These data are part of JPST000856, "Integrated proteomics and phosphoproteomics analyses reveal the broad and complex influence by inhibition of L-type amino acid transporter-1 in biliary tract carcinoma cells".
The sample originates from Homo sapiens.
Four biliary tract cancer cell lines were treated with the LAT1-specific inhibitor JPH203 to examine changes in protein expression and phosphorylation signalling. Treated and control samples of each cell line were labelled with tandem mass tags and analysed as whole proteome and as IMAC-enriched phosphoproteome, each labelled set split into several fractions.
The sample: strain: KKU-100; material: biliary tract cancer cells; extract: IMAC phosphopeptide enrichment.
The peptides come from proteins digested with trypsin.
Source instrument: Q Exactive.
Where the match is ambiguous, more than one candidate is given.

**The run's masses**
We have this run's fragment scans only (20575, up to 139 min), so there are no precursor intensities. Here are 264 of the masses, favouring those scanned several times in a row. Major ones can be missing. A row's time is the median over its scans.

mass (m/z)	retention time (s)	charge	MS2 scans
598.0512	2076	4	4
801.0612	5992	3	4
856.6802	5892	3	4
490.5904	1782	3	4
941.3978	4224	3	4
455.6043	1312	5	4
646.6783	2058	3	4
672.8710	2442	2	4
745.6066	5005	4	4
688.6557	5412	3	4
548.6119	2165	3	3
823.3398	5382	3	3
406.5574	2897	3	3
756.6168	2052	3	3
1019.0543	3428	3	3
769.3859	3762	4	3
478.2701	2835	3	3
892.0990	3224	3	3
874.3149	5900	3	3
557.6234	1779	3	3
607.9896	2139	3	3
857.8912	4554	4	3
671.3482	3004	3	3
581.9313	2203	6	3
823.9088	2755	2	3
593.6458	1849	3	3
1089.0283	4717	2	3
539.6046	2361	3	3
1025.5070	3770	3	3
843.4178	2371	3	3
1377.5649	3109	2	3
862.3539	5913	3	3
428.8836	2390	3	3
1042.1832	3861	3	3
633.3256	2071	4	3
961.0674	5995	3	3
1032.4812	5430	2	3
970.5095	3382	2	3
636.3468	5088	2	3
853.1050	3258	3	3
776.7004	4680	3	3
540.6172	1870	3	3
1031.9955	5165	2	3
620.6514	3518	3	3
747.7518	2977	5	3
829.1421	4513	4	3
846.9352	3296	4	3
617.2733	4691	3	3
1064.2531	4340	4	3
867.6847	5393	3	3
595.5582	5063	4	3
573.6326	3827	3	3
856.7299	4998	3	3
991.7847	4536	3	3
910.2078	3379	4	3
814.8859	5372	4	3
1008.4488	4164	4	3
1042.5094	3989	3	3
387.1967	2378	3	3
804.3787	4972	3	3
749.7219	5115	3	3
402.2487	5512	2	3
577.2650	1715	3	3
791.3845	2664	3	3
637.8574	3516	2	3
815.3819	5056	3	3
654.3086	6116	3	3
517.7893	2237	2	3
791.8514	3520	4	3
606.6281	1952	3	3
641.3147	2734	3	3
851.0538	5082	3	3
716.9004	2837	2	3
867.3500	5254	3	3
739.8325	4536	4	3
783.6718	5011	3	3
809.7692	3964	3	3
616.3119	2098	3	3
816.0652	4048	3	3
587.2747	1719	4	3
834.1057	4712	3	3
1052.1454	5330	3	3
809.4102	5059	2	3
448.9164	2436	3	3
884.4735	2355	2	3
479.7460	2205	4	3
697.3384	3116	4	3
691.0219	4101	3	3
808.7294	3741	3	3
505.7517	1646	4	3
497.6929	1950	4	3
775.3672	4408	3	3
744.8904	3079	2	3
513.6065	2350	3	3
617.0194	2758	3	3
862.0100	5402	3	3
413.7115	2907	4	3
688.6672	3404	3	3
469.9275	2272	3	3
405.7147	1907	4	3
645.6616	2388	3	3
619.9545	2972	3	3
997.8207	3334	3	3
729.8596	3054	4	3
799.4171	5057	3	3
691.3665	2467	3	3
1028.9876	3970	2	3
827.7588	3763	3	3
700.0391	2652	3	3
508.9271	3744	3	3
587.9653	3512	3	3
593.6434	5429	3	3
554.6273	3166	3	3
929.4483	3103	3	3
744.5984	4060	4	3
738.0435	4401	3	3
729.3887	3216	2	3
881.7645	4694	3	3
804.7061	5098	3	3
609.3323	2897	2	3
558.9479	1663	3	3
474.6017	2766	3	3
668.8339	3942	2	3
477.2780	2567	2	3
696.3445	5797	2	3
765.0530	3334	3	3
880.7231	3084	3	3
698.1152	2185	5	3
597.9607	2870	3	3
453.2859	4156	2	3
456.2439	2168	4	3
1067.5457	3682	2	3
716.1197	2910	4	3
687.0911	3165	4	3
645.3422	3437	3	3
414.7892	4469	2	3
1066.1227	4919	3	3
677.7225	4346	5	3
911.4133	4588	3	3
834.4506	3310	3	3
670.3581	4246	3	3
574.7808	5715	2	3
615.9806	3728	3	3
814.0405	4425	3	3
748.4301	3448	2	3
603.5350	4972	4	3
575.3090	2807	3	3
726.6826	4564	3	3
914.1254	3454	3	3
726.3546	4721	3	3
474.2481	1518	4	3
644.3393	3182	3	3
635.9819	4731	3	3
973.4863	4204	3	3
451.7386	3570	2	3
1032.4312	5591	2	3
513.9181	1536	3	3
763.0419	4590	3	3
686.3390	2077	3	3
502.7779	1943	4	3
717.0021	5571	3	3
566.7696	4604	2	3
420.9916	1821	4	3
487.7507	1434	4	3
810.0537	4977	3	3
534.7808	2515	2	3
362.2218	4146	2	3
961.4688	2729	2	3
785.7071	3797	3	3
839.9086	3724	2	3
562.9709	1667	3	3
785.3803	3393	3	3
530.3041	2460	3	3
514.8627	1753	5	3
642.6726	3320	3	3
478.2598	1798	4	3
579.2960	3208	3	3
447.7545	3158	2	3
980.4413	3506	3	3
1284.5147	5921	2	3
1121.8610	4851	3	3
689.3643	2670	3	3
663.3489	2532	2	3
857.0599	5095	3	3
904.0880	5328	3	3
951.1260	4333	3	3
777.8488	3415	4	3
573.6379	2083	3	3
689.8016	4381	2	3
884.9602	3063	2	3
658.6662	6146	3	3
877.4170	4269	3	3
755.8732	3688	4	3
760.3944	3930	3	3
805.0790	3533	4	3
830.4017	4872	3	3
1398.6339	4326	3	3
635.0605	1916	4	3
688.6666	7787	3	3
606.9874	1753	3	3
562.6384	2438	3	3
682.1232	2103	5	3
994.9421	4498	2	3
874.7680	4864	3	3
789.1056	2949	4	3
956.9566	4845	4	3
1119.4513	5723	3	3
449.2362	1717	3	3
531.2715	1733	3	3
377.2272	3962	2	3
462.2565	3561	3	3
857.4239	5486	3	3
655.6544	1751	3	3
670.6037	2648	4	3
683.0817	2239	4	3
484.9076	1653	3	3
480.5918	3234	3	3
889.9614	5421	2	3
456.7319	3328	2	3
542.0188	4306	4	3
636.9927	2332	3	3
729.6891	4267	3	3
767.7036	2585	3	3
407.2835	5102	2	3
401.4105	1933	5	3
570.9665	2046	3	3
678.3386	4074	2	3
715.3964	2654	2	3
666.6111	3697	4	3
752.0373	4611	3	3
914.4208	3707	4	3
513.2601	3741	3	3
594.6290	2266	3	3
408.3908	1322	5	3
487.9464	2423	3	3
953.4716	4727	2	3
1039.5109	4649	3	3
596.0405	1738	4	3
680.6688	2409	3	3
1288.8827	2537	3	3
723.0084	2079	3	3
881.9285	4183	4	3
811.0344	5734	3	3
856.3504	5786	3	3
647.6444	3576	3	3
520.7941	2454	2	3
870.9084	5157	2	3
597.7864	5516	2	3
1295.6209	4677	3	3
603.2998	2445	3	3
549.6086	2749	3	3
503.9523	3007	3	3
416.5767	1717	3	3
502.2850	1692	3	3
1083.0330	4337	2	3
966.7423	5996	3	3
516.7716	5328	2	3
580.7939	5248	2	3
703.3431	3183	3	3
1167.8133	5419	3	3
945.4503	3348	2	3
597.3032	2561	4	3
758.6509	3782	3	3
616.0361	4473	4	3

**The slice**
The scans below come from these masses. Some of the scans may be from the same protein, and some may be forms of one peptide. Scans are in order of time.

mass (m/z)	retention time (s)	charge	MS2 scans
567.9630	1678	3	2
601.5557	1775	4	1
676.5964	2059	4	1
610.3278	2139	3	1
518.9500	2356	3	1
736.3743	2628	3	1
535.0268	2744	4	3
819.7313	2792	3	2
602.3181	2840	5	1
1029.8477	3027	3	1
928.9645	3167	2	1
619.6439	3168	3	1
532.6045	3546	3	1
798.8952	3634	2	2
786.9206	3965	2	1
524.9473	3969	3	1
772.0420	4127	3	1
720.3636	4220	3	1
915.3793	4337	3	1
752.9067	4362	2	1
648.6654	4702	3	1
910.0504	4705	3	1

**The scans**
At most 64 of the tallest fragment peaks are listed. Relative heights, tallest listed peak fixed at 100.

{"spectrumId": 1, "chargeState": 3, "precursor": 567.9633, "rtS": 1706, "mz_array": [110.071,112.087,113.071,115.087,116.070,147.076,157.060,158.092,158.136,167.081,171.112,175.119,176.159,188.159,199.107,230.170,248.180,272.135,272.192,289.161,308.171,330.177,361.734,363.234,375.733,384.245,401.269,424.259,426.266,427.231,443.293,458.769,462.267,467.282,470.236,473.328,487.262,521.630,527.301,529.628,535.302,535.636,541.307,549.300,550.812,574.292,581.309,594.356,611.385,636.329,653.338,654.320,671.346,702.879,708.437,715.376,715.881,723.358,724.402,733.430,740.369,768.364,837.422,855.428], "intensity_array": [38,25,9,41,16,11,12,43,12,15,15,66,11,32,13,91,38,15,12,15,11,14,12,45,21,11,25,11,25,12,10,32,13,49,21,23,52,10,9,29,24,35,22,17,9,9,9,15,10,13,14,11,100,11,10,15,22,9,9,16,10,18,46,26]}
Annotated peaks:
112.09,Imm-R-NH3
158.09,y1-NH3+
171.11,internal-PT-CO
175.12,y1+
199.11,internal-PT
230.17,tag ion
272.14,y3-NH3+
289.16,y3+
375.73,b5-NH3++
384.25,b5++
424.26,b6-NH3++
426.27,b2-NH3+
443.29,b2+
467.28,b7-H3PO4++
470.24,y5-NH3+
487.26,y5+
535.30,precursor-H3PO4+++
535.64,precursor-H3PO4+++ 13C
574.29,y6+
581.31,y12-H3PO4++
594.36,b4-NH3+
611.39,b4+
653.34,y7-H2O+
654.32,y7-NH3+
671.35,y7+
740.37,y8-H3PO4+
837.42,y9-H3PO4+
Interpretation: [TMT6plex]-GRPARPS[Phospho]PSPTGGR 0.99

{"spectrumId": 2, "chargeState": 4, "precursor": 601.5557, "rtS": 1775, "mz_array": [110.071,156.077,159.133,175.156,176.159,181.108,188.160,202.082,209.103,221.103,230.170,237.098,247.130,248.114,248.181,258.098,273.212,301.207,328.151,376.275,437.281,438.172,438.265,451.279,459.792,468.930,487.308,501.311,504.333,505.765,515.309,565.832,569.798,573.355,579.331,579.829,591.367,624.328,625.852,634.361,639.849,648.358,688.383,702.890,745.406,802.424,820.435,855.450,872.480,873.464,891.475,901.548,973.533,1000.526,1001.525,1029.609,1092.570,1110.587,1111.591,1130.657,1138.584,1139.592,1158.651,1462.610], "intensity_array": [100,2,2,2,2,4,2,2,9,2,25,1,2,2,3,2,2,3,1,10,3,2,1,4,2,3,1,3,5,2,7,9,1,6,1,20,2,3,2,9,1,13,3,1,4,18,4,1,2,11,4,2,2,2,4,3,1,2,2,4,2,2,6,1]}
Annotated peaks:
110.07,Imm-H
181.11,internal-HA-CO
209.10,internal-HA
230.17,tag ion
273.21,a1+
301.21,b1+
376.28,y1+
451.28,b4++
487.31,y2-NH3+
504.33,y2+
505.77,y8-H3PO4++
515.31,b5++
573.36,y3-H3PO4+
579.83,b6++
639.85,b7-NH3++
648.36,b7++
688.38,y4-H3PO4+
745.41,y5-H3PO4+
802.42,y6-H3PO4+
873.46,y7-H3PO4+
901.55,b4+
1029.61,b5+
1130.66,a6+
1158.65,b6+
Interpretation: [TMT6plex]-AK[TMT6plex]NEQEHHAGGDS[Phospho]QK[TMT6plex] 0.99

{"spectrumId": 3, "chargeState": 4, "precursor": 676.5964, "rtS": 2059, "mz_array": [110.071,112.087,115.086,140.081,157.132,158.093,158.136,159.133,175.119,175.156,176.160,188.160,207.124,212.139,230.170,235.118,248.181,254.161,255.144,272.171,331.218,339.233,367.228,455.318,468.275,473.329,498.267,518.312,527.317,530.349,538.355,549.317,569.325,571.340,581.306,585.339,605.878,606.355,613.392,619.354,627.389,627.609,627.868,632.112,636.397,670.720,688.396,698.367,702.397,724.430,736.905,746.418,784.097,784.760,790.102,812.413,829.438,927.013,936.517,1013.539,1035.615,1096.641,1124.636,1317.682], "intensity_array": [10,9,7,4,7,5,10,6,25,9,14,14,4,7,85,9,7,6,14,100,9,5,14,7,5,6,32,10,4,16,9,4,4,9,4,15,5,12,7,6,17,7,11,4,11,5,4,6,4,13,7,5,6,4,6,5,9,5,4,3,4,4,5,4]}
Annotated peaks:
110.07,Imm-H
112.09,Imm-R-NH3
158.09,y1-NH3+
175.12,y1+
230.17,tag ion
254.16,y2-H2O+
255.14,y2-NH3+
272.17,y2+
339.23,a1+
367.23,b1+
468.28,b2+
498.27,y4+
518.31,y7-H3PO4++
569.33,b3+
581.31,y5-H3PO4+
585.34,b6++
698.37,b4+
702.40,b8++
736.91,b9-H3PO4++
812.41,b5+
1035.62,y7-H3PO4+
Interpretation: [TMT6plex]-HTTENK[TMT6plex]PHS[Phospho]PK[TMT6plex]T[Phospho]PEPR 0.99

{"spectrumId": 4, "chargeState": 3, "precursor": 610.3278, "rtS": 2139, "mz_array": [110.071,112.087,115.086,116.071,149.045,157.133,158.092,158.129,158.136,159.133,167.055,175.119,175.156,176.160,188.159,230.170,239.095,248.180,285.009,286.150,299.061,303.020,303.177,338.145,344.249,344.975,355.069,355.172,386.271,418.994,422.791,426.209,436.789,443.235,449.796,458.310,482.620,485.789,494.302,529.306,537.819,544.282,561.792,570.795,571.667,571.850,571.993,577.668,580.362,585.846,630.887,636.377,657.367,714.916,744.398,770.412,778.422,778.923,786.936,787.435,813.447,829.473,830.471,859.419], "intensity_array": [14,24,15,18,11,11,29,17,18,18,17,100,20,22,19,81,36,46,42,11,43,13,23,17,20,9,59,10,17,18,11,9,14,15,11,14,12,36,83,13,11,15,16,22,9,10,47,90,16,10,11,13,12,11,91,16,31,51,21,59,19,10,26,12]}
Annotated peaks:
112.09,Imm-R-NH3
158.09,y1-NH3+
175.12,y1+
230.17,tag ion
286.15,y2-NH3+
303.18,y2+
386.27,b1+
436.79,b3++
443.24,y4-H3PO4+
485.79,b4-NH3++
494.30,b4++
529.31,b5-NH3++
537.82,b5++
544.28,y5-H3PO4+
577.67,precursor-H3PO4+++
585.85,b6-NH3++
636.38,b7-NH3++
657.37,y6-H3PO4+
714.92,b9-H3PO4++
744.40,y7-H3PO4+
859.42,y8-H3PO4+
Interpretation: [TMT6plex]-RK[TMT6plex]EDSLTAS[Phospho]QR 0.95

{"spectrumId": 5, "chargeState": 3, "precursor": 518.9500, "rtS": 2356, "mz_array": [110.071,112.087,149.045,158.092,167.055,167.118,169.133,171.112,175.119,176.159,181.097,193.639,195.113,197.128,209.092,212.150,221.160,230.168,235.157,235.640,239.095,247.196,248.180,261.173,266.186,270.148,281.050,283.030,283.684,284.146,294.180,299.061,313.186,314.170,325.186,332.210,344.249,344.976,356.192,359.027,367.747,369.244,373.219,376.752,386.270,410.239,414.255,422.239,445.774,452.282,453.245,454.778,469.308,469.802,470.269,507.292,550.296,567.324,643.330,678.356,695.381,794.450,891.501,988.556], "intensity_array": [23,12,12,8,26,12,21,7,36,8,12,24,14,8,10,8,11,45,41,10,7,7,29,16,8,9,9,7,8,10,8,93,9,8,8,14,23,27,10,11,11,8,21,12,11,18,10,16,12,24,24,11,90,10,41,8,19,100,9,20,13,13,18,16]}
Annotated peaks:
112.09,Imm-R-NH3
158.09,y1-NH3+
167.12,internal-PP-CO
169.13,internal-PV-CO
175.12,y1+
193.64,b1++
195.11,internal-PP
197.13,internal-PV
230.17,tag ion
235.16,b2-H3PO4++
235.64,y4++
283.68,b3-H3PO4++
284.15,b2++
294.18,internal-PPV
325.19,internal-PVQ
332.21,b4-H3PO4++
356.19,y3-NH3+
373.22,y3+
386.27,b1+
422.24,internal-PPVQ
445.77,b6-H3PO4++
453.25,y4-NH3+
469.31,b2-H3PO4+
470.27,y4+
550.30,y5-NH3+
567.32,y5+
678.36,y6-NH3+
695.38,y6+
794.45,y7+
891.50,y8+
988.56,y9+
Interpretation: [TMT6plex]-RT[Phospho]PPVQPPPTR 0.99

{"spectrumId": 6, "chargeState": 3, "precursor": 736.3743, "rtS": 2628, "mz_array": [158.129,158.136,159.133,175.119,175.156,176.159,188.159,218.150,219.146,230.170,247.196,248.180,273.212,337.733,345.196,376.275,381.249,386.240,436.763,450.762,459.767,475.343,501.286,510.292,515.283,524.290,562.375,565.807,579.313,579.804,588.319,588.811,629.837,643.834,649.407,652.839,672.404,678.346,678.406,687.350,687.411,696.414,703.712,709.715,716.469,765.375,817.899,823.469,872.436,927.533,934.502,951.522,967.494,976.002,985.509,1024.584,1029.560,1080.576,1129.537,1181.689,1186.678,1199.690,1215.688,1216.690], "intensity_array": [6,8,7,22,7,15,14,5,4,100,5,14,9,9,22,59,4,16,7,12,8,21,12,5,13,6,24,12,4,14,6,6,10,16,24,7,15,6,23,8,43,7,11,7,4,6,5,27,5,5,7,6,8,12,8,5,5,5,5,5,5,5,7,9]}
Annotated peaks:
230.17,tag ion
345.20,b1+
376.28,y1+
386.24,b3-H3PO4++
450.76,b4-H3PO4++
475.34,y2+
515.28,b5-H3PO4++
562.38,y3+
579.80,b6-H3PO4++
643.83,b7-H3PO4++
649.41,y4+
687.35,b8-H3PO4++
703.71,precursor-H3PO4+++
817.90,b11-H3PO4++
823.47,y6+
934.50,y7-NH3+
951.52,y7+
1029.56,b5-H3PO4+
1080.58,y8+
Interpretation: [TMT6plex]-DK[TMT6plex]S[Phospho]EEEQSSSSVK[TMT6plex] 0.99

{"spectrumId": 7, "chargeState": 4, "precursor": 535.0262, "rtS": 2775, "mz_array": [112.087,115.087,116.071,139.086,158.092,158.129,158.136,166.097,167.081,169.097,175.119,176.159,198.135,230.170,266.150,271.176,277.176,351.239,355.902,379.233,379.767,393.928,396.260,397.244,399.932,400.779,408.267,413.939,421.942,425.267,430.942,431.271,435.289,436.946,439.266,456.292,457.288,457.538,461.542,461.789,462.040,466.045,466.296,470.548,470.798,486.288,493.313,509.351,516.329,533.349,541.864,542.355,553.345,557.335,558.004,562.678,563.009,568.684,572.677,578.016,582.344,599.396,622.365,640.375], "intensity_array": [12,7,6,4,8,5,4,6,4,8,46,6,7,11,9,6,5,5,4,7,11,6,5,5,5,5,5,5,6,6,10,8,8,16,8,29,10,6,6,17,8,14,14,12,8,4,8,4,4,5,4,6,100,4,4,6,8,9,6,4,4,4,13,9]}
Annotated peaks:
112.09,Imm-R-NH3
158.09,y1-NH3+
175.12,y1+
230.17,tag ion
277.18,y5++
379.23,internal-PPIA
439.27,y4-NH3+
456.29,y4+
553.35,y5+
Interpretation: [TMT6plex]-M[Oxidation]Y[Phospho]SYPARVPPPPPIAR 0.30; or [TMT6plex]-M[Oxidation]YSY[Phospho]PARVPPPPPIAR 0.20; or [TMT6plex]-M[Oxidation]YS[Phospho]YPARVPPPPPIAR 0.10
The peaks do not settle the modification site.

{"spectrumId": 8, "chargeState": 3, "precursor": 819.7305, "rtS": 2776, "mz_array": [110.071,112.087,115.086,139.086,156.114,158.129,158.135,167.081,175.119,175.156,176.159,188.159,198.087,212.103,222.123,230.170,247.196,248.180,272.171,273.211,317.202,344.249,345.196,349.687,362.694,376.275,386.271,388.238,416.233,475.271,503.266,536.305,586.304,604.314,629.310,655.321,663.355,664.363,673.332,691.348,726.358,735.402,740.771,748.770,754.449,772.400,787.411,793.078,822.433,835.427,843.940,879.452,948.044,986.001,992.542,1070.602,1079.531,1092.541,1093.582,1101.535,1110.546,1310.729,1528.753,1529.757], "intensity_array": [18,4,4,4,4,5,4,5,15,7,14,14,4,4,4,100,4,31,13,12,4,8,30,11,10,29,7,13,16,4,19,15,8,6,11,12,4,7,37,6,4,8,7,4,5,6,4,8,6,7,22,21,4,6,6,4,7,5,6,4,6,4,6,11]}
Annotated peaks: none made
Interpretation: not identified

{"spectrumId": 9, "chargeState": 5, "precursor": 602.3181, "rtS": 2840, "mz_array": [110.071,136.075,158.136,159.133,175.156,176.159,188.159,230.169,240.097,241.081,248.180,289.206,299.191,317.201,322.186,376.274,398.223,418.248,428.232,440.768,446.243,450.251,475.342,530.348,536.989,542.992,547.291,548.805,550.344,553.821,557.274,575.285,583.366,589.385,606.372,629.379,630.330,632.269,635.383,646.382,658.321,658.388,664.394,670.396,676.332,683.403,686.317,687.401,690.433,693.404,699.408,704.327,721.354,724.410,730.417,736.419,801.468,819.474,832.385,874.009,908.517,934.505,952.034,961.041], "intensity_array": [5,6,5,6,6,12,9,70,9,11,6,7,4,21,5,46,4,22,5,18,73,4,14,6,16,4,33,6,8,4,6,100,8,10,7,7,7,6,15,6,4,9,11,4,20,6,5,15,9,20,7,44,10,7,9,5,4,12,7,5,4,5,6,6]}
Annotated peaks:
230.17,tag ion
289.21,a1+
317.20,b1+
376.27,y1+
418.25,a2+
428.23,b2-H2O+
446.24,b2+
475.34,y2+
547.29,a3+
550.34,y8+++
557.27,b3-H2O+
575.29,b3+
583.37,y9+++
589.39,y3+
646.38,y7++
670.40,y12+++
676.33,a4+
686.32,b4-H2O+
690.43,y4+
704.33,b4+
801.47,y5-H2O+
819.47,y5+
832.39,b5+
934.51,y6+
Interpretation: [TMT6plex]-SEEEQS[Phospho]SSSVK[TMT6plex]K[TMT6plex]DETNVK[TMT6plex] 0.30; or [TMT6plex]-SEEEQSS[Phospho]SSVK[TMT6plex]K[TMT6plex]DETNVK[TMT6plex] 0.30; or [TMT6plex]-SEEEQSSS[Phospho]SVK[TMT6plex]K[TMT6plex]DETNVK[TMT6plex] 0.20; or [TMT6plex]-SEEEQSSSS[Phospho]VK[TMT6plex]K[TMT6plex]DETNVK[TMT6plex] 0.20
The peaks do not settle the modification site.

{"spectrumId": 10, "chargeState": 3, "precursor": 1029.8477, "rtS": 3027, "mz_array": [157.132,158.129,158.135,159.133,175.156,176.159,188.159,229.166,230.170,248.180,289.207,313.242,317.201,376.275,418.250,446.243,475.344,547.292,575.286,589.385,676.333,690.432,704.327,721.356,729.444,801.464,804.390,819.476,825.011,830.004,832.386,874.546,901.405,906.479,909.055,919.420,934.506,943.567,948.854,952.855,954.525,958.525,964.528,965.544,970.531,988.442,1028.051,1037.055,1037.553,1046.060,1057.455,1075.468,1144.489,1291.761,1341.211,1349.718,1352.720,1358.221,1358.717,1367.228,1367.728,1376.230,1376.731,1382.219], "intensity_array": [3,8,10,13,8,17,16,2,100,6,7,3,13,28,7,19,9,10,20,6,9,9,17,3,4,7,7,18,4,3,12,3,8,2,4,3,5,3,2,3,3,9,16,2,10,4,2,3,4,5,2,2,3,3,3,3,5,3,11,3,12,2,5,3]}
Annotated peaks:
230.17,tag ion
289.21,a1+
317.20,b1+
376.28,y1+
418.25,a2+
446.24,b2+
475.34,y2+
547.29,a3+
575.29,b3+
589.39,y3+
676.33,a4+
690.43,y4+
704.33,b4+
801.46,y5-H2O+
804.39,a5+
819.48,y5+
825.01,y8++
832.39,b5+
874.55,y9++
901.41,b6-H2O+
909.06,y10-H3PO4++
919.42,b6+
934.51,y6+
988.44,b7-H3PO4+
1075.47,b8-H3PO4+
1291.76,y7+
Interpretation: [TMT6plex]-SEEEQSS[Phospho]SS[Phospho]VK[TMT6plex]K[TMT6plex]DETNVK[TMT6plex] 0.45; or [TMT6plex]-SEEEQSSS[Phospho]S[Phospho]VK[TMT6plex]K[TMT6plex]DETNVK[TMT6plex] 0.40; or [TMT6plex]-SEEEQS[Phospho]SSS[Phospho]VK[TMT6plex]K[TMT6plex]DETNVK[TMT6plex] 0.10
The peaks do not settle the modification site.

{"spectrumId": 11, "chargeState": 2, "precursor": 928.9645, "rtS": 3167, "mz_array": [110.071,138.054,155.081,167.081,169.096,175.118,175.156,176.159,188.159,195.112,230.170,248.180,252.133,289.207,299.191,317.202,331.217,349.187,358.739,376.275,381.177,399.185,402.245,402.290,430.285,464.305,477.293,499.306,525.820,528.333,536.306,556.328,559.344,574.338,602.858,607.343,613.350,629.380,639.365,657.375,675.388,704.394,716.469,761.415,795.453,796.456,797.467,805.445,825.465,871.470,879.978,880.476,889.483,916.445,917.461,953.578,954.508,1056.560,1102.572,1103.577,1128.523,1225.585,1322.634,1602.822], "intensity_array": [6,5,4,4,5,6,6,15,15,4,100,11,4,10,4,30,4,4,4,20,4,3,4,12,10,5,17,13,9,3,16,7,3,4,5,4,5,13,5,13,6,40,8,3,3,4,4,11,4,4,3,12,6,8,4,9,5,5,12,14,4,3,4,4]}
Annotated peaks:
230.17,tag ion
289.21,a1+
317.20,b1+
376.28,y1+
399.19,internal-PAET
402.29,a2+
430.29,b2+
499.31,b3-H2O+
536.31,y2+
556.33,b4-H2O+
574.34,b4+
607.34,y3+
657.38,b5-H3PO4+
704.39,y4+
805.45,y5+
825.47,b7-H3PO4+
879.98,precursor-H3PO4++
917.46,y6-NH3+
954.51,b8-H3PO4+
1102.57,y8+
1103.58,y8+ 13C
Interpretation: [TMT6plex]-SISGT[Phospho]PAETPAC[Carbamidomethyl]K[TMT6plex] 0.90; or [TMT6plex]-SIS[Phospho]GTPAETPAC[Carbamidomethyl]K[TMT6plex] 0.10
The peaks do not settle the modification site.

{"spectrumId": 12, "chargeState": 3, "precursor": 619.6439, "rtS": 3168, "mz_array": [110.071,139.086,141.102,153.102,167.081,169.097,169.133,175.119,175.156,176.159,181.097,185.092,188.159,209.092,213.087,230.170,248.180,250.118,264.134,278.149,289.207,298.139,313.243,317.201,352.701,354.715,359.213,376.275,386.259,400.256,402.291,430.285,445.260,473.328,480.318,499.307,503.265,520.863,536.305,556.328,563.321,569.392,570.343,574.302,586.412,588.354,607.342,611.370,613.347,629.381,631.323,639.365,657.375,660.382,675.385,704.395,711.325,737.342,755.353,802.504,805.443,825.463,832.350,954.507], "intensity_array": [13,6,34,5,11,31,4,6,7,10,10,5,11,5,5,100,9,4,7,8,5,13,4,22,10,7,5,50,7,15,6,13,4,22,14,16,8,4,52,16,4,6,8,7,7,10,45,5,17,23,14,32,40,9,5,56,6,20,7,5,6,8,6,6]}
Same neutral mass as scan 11, in a different charge state and at about the same time. A modification may sit on another residue here, which would move the fragments between the two sites. Recurring here: scan 11's b1+, b2+, y1+, y2+, y3+, y4+ and y5+.
Annotated peaks:
141.10,internal-PA-CO
169.10,internal-PA
230.17,tag ion
289.21,a1+
298.14,internal-PAE
317.20,b1+
352.70,y4++
376.28,y1+
402.29,a2+
430.29,b2+
499.31,b3-H3PO4+
503.27,y7++
536.31,y2+
556.33,b4-H3PO4+
607.34,y3+
657.38,b5-H3PO4+
704.40,y4+
737.34,b5-H2O+
755.35,b5+
805.44,y5+
825.46,b7-H3PO4+
954.51,b8-H3PO4+
Interpretation: [TMT6plex]-SIS[Phospho]GTPAETPAC[Carbamidomethyl]K[TMT6plex] 0.90; or [TMT6plex]-SISGT[Phospho]PAETPAC[Carbamidomethyl]K[TMT6plex] 0.05
The peaks do not settle the modification site.

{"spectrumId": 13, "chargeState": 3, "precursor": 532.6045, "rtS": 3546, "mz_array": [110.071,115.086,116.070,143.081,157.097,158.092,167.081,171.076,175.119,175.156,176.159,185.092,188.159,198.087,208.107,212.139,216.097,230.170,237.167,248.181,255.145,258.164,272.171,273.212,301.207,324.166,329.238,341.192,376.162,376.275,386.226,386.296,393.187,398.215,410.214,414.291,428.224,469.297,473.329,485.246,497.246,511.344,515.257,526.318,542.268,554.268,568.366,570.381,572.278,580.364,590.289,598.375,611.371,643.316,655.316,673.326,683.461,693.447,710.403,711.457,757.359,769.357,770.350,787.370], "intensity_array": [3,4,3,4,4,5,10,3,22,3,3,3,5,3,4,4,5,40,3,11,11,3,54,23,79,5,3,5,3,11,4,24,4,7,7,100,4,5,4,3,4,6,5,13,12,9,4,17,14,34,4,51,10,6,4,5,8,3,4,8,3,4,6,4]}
Annotated peaks:
157.10,internal-PS-CO
158.09,y1-NH3+
167.08,internal-PS-H2O
175.12,y1+
185.09,internal-PS
198.09,internal-NT-H2O
216.10,internal-NT
230.17,tag ion
255.15,y2-NH3+
272.17,y2+
273.21,a1+
301.21,b1+
341.19,y3-H3PO4+
386.30,a2+
414.29,b2+
428.22,y4-H3PO4+
511.34,b3+
515.26,y5-H3PO4+
570.38,a4+
572.28,y6-H3PO4+
580.36,b4-H2O+
598.38,b4+
673.33,y7-H3PO4+
683.46,a5+
693.45,b5-H2O+
711.46,b5+
787.37,y8-H3PO4+
Interpretation: [TMT6plex]-ALPSLNTGSSS[Phospho]PR 0.95

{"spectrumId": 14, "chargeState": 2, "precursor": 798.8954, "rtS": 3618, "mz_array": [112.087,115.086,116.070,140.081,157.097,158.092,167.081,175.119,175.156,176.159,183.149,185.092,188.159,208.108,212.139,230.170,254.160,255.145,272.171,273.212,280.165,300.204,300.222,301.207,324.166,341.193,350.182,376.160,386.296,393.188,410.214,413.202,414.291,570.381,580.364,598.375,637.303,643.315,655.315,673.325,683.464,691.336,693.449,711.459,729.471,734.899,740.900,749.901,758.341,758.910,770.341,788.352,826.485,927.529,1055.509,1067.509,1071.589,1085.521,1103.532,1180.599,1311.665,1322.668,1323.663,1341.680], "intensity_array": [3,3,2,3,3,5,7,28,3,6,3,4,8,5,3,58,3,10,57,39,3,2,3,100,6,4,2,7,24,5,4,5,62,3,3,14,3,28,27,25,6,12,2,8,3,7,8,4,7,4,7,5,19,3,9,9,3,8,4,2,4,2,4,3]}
Compared with scan 13, this peptide measures about 0.98 Da heavier. Recurring here: that scan's b1+, b2+, b4+, b5+, y1+ and y2+.
Annotated peaks:
112.09,Imm-R-NH3
157.10,internal-PS-CO
158.09,y1-NH3+
167.08,internal-PS-H2O
175.12,y1+
185.09,internal-PS
230.17,tag ion
254.16,y2-H2O+
255.15,y2-NH3+
272.17,y2+
273.21,a1+
301.21,b1+
341.19,y3-H2O+
386.30,a2+
413.20,internal-PSLN[Deamidated]
414.29,b2+
570.38,a4+
580.36,b4-H2O+
598.38,b4+
673.33,y7-H3PO4+
683.46,a5+
693.45,b5-H2O+
711.46,b5+
749.90,precursor-H3PO4++
788.35,y8-H3PO4+
826.49,b6+
1085.52,y11-H3PO4+
Interpretation: [TMT6plex]-ALPSLN[Deamidated]T[Phospho]GSSSPR 0.85

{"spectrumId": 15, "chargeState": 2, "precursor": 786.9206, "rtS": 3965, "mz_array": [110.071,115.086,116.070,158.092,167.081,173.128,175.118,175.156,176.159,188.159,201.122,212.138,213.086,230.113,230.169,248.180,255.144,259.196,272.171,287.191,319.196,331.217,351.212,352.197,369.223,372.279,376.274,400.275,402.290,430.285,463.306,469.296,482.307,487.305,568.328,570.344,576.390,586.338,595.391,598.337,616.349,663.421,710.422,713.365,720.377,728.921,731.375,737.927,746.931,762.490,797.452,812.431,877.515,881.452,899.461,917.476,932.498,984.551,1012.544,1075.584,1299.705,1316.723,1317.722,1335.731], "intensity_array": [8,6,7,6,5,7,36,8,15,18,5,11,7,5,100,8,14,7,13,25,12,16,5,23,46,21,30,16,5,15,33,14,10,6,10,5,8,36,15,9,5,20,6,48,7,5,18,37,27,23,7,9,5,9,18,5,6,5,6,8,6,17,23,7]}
Annotated peaks:
230.17,tag ion
259.20,a1+
287.19,b1+
372.28,a2+
376.27,y1+
400.28,b2+
463.31,y2+
469.30,b3-H3PO4+
576.39,y3+
598.34,b4-H3PO4+
663.42,y4+
713.37,b5-H3PO4+
737.93,precursor-H3PO4++
762.49,y5+
812.43,b6-H3PO4+
877.52,y6+
899.46,b7-H3PO4+
1012.54,b8-H3PO4+
1075.58,y8-H3PO4+
Interpretation: [TMT6plex]-GLS[Phospho]EDVSISK[TMT6plex] 0.99

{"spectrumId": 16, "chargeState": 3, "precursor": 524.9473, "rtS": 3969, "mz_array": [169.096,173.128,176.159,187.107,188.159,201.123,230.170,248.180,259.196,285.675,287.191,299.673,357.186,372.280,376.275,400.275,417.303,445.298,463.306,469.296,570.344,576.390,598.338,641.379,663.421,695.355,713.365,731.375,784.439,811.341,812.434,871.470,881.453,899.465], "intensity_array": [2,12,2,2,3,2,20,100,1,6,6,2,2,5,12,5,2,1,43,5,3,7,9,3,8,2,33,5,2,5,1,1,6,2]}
The same neutral mass as scan 15, at another charge and at about the same time. The peaks in common include that scan's b1+, b2+, y1+, y2+, y3+ and y4+.
Annotated peaks:
169.10,internal-VS-H2O
173.13,internal-SI-CO
187.11,internal-VS
201.12,internal-SI
230.17,tag ion
259.20,a1+
287.19,b1+
372.28,a2+
376.28,y1+
400.28,b2+
445.30,y2-H2O+
463.31,y2+
469.30,b3-H3PO4+
576.39,y3+
598.34,b4-H3PO4+
663.42,y4+
713.37,b5-H3PO4+
811.34,b5+
812.43,b6-H3PO4+
899.47,b7-H3PO4+
Interpretation: [TMT6plex]-GLS[Phospho]EDVSISK[TMT6plex] 0.99

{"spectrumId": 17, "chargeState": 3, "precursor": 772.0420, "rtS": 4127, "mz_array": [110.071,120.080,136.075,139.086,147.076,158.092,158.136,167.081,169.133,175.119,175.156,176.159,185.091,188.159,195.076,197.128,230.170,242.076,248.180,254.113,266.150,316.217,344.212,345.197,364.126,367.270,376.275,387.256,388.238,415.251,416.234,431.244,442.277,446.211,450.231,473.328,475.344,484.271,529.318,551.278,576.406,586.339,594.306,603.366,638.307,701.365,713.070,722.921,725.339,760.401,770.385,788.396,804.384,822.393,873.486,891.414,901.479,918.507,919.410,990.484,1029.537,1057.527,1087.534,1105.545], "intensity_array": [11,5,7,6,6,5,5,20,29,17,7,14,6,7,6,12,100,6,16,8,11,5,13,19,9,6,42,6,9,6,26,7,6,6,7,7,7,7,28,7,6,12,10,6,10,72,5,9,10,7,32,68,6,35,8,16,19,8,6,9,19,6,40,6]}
Annotated peaks: none made
Interpretation: unidentified

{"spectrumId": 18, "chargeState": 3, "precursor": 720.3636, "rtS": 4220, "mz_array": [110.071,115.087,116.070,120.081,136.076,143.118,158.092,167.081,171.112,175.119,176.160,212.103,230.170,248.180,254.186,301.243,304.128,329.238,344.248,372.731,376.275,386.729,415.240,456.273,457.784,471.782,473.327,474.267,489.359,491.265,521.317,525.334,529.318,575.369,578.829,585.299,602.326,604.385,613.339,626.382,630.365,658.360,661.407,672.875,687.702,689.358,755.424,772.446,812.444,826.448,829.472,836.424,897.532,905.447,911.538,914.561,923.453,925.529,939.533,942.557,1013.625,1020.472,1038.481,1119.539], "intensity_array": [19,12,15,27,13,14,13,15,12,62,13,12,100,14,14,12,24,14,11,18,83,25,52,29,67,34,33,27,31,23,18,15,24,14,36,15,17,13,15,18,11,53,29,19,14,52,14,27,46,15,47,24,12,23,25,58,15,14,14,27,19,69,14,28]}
Annotated peaks:
120.08,Imm-F
143.12,internal-GL-CO
158.09,y1-NH3+
171.11,internal-GL
175.12,y1+
230.17,tag ion
386.73,b5++
415.24,b6++
471.78,b7++
474.27,y4+
521.32,b8++
525.33,b3-NH3+
578.83,b9++
585.30,y5-NH3+
602.33,y5+
613.34,b10-H3PO4++
626.38,b4-NH3+
687.70,precursor-H3PO4+++
689.36,y6+
755.42,b5-NH3+
772.45,b5+
812.44,b6-NH3+
829.47,b6+
836.42,y7+
905.45,y8-H3PO4+
914.56,a7+
925.53,b7-NH3+
942.56,b7+
1020.47,y9-H3PO4+
1119.54,y10-H3PO4+
Interpretation: [TMT6plex]-RVGTEGLVDS[Phospho]FSQGLER 0.99

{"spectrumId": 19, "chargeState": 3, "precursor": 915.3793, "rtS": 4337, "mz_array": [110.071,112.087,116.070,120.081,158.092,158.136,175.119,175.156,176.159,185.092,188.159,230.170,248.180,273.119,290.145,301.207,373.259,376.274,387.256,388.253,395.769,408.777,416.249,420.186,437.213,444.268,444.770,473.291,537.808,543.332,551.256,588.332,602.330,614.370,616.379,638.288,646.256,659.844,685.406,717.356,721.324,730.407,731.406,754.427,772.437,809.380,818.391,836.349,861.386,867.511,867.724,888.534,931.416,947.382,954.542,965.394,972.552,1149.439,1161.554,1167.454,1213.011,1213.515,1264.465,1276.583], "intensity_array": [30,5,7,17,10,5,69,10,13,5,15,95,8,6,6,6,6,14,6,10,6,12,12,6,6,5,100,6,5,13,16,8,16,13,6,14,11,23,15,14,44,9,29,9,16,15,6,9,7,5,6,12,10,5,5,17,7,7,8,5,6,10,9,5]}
Annotated peaks:
112.09,Imm-R-NH3
120.08,Imm-F
158.09,y1-NH3+
175.12,y1+
230.17,tag ion
273.12,y2-NH3+
290.15,y2+
387.26,b2++
388.25,a1+
416.25,b1+
420.19,y3-NH3+
437.21,y3+
444.77,b3++
473.29,internal-K[TMT6plex]D
537.81,b4++
551.26,y4+
602.33,b5++
638.29,y5+
659.84,b6++
717.36,b7++
721.32,y6-CH4SO+
809.38,b9-H3PO4++
836.35,y7-CH4SO+
888.53,b3+
931.42,b11-H3PO4++
965.39,y8-CH4SO+
Interpretation: [TMT6plex]-WK[TMT6plex]DWEDDS[Phospho]DEDM[Oxidation]SNFDR 0.98

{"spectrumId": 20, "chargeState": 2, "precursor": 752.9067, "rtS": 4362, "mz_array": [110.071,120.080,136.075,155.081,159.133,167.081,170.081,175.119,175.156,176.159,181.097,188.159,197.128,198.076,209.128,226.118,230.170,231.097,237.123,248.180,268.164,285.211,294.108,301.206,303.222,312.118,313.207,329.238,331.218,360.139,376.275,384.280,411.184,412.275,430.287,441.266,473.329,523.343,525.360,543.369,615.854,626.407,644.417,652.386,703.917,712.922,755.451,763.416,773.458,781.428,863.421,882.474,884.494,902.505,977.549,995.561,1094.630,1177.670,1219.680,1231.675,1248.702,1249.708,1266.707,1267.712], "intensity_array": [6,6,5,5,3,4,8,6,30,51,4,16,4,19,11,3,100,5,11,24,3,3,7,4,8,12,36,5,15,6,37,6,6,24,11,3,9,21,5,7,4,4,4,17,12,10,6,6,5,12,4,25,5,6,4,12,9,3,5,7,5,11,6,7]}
Annotated peaks:
120.08,Imm-F
230.17,tag ion
360.14,internal-TEE
376.28,y1+
411.18,b1+
412.28,b2-H3PO4+
523.34,y2+
525.36,b3-H3PO4+
626.41,b4-H3PO4+
652.39,y3+
703.92,precursor-H3PO4++
755.45,b5-H3PO4+
763.42,y4-H2O+
781.43,y4+
882.47,y5+
884.49,b6-H3PO4+
977.55,y6-H2O+
995.56,y6+
1094.63,y7+
Interpretation: [TMT6plex]-T[Phospho]VITEEFK[TMT6plex] 0.99

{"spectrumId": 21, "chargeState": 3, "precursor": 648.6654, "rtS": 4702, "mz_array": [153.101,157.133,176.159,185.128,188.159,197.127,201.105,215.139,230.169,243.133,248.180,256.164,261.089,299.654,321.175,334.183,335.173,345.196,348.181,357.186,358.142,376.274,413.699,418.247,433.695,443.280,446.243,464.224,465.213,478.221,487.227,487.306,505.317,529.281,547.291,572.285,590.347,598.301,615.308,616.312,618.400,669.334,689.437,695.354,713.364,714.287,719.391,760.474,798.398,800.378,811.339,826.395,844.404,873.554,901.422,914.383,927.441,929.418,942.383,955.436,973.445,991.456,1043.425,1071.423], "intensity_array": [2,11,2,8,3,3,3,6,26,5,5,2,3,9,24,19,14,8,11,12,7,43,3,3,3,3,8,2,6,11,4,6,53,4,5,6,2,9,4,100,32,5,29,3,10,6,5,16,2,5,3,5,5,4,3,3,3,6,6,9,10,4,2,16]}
Annotated peaks:
157.13,internal-LA-CO
185.13,internal-LA
215.14,internal-EL-CO
230.17,tag ion
243.13,internal-EL
256.16,internal-LAA
261.09,internal-ME
345.20,b1+
358.14,internal-PME
376.27,y1+
418.25,a2+
446.24,b2+
487.31,y2-H2O+
505.32,y2+
529.28,b3-H2O+
547.29,b3+
616.31,b4-H3PO4+
618.40,y3+
689.44,y4+
713.36,b5-H3PO4+
714.29,b4+
760.47,y5+
811.34,b5+
844.40,b6-H3PO4+
873.55,y6+
914.38,a6+
942.38,b6+
973.45,b7-H3PO4+
1043.43,a7+
1071.42,b7+
Interpretation: [TMT6plex]-DTTS[Phospho]PMELAALEK[TMT6plex] 0.98

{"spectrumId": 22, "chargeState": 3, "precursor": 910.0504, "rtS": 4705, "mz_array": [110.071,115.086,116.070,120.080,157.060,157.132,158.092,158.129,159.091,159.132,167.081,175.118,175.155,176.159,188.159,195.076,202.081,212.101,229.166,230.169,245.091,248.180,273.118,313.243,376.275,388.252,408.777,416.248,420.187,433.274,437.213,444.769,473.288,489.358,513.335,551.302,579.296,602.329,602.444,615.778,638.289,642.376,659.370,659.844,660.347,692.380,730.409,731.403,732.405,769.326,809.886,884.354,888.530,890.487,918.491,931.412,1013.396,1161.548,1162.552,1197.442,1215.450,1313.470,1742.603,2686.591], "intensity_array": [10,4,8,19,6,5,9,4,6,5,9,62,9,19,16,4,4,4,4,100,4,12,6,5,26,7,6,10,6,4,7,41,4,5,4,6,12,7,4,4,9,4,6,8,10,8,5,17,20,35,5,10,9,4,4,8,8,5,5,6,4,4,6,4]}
Compared with scan 19, this peptide measures about 15.99 Da lighter. Shared peaks include that scan's b1+, b3+, b3++, b5++, b6++, y1+, y3+ and y5+.
Annotated peaks:
120.08,Imm-F
158.09,y1-NH3+
159.09,Imm-W
175.12,y1+
202.08,internal-SN
230.17,tag ion
273.12,y2-NH3+
388.25,a1+
416.25,b1+
420.19,y3-NH3+
437.21,y3+
444.77,b3++
473.29,internal-K[TMT6plex]D
602.33,b5++
638.29,y5+
659.37,internal-K[TMT6plex]DW
659.84,b6++
660.35,b6++ 13C
769.33,y6+
884.35,y7+
888.53,b3+
931.41,b11-H3PO4++
1013.40,y8+
1197.44,y10-H3PO4+
1742.60,y14-H3PO4+
Interpretation: [TMT6plex]-WK[TMT6plex]DWEDDS[Phospho]DEDMSNFDR 0.99

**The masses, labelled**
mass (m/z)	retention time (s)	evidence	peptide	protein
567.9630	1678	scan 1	[TMT6plex]-GRPARPS[Phospho]PSPTGGR	CCDC61
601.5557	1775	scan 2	[TMT6plex]-AK[TMT6plex]NEQEHHAGGDS[Phospho]QK[TMT6plex]	GALNT7
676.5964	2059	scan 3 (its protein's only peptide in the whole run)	[TMT6plex]-HTTENK[TMT6plex]PHS[Phospho]PK[TMT6plex]T[Phospho]PEPR	PMS2CL (or a close relative) (rests on one peptide)
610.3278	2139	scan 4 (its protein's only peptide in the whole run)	[TMT6plex]-RK[TMT6plex]EDSLTAS[Phospho]QR	SERF1A (rests on one peptide)
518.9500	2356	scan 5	[TMT6plex]-RT[Phospho]PPVQPPPTR	CCDC61
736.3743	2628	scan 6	[TMT6plex]-DK[TMT6plex]S[Phospho]EEEQSSSSVK[TMT6plex]	HNRNPC
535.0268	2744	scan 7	[TMT6plex]-M[Oxidation]Y[Phospho]SYPARVPPPPPIAR (only a guess)	HNRNPC, if the peptide is right
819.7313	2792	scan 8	unknown	-
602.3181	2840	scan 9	[TMT6plex]-SEEEQS[Phospho]SSSVK[TMT6plex]K[TMT6plex]DETNVK[TMT6plex] (site uncertain)	HNRNPC
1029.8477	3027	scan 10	[TMT6plex]-SEEEQSS[Phospho]SS[Phospho]VK[TMT6plex]K[TMT6plex]DETNVK[TMT6plex] (site uncertain)	HNRNPC
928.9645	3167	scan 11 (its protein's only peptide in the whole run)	[TMT6plex]-SISGT[Phospho]PAETPAC[Carbamidomethyl]K[TMT6plex] (site uncertain)	HECTD4 (rests on one peptide)
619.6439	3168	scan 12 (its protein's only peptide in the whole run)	[TMT6plex]-SIS[Phospho]GTPAETPAC[Carbamidomethyl]K[TMT6plex] (site uncertain)	HECTD4 (rests on one peptide)
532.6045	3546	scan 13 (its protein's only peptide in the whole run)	[TMT6plex]-ALPSLNTGSSS[Phospho]PR	TRAFD1 (rests on one peptide)
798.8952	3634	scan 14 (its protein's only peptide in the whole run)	[TMT6plex]-ALPSLN[Deamidated]T[Phospho]GSSSPR	TRAFD1 (rests on one peptide)
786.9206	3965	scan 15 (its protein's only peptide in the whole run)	[TMT6plex]-GLS[Phospho]EDVSISK[TMT6plex]	EFTUD2 (rests on one peptide)
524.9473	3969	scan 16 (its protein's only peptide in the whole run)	[TMT6plex]-GLS[Phospho]EDVSISK[TMT6plex]	EFTUD2 (rests on one peptide)
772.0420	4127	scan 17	unknown	-
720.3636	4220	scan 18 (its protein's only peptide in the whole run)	[TMT6plex]-RVGTEGLVDS[Phospho]FSQGLER	PPP6R2 (rests on one peptide)
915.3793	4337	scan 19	[TMT6plex]-WK[TMT6plex]DWEDDS[Phospho]DEDM[Oxidation]SNFDR	PTGES3
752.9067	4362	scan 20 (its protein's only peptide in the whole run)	[TMT6plex]-T[Phospho]VITEEFK[TMT6plex]	FUBP3 (rests on one peptide)
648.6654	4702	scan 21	[TMT6plex]-DTTS[Phospho]PMELAALEK[TMT6plex]	PACS1
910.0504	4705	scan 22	[TMT6plex]-WK[TMT6plex]DWEDDS[Phospho]DEDMSNFDR	PTGES3

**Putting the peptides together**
- Scans 1 and 5: 2 peptides of Centrosomal protein CCDC61 (CCDC61, Q9Y6R9). These scans cover residues 284-294 and 328-341 of its 512 residues.
- Scans 6, 9 and 10: 2 peptides of Heterogeneous nuclear ribonucleoproteins C1/C2 (HNRNPC, P07910). These scans cover residues 231-250 of its 306 residues. Scan 7 may belong here too.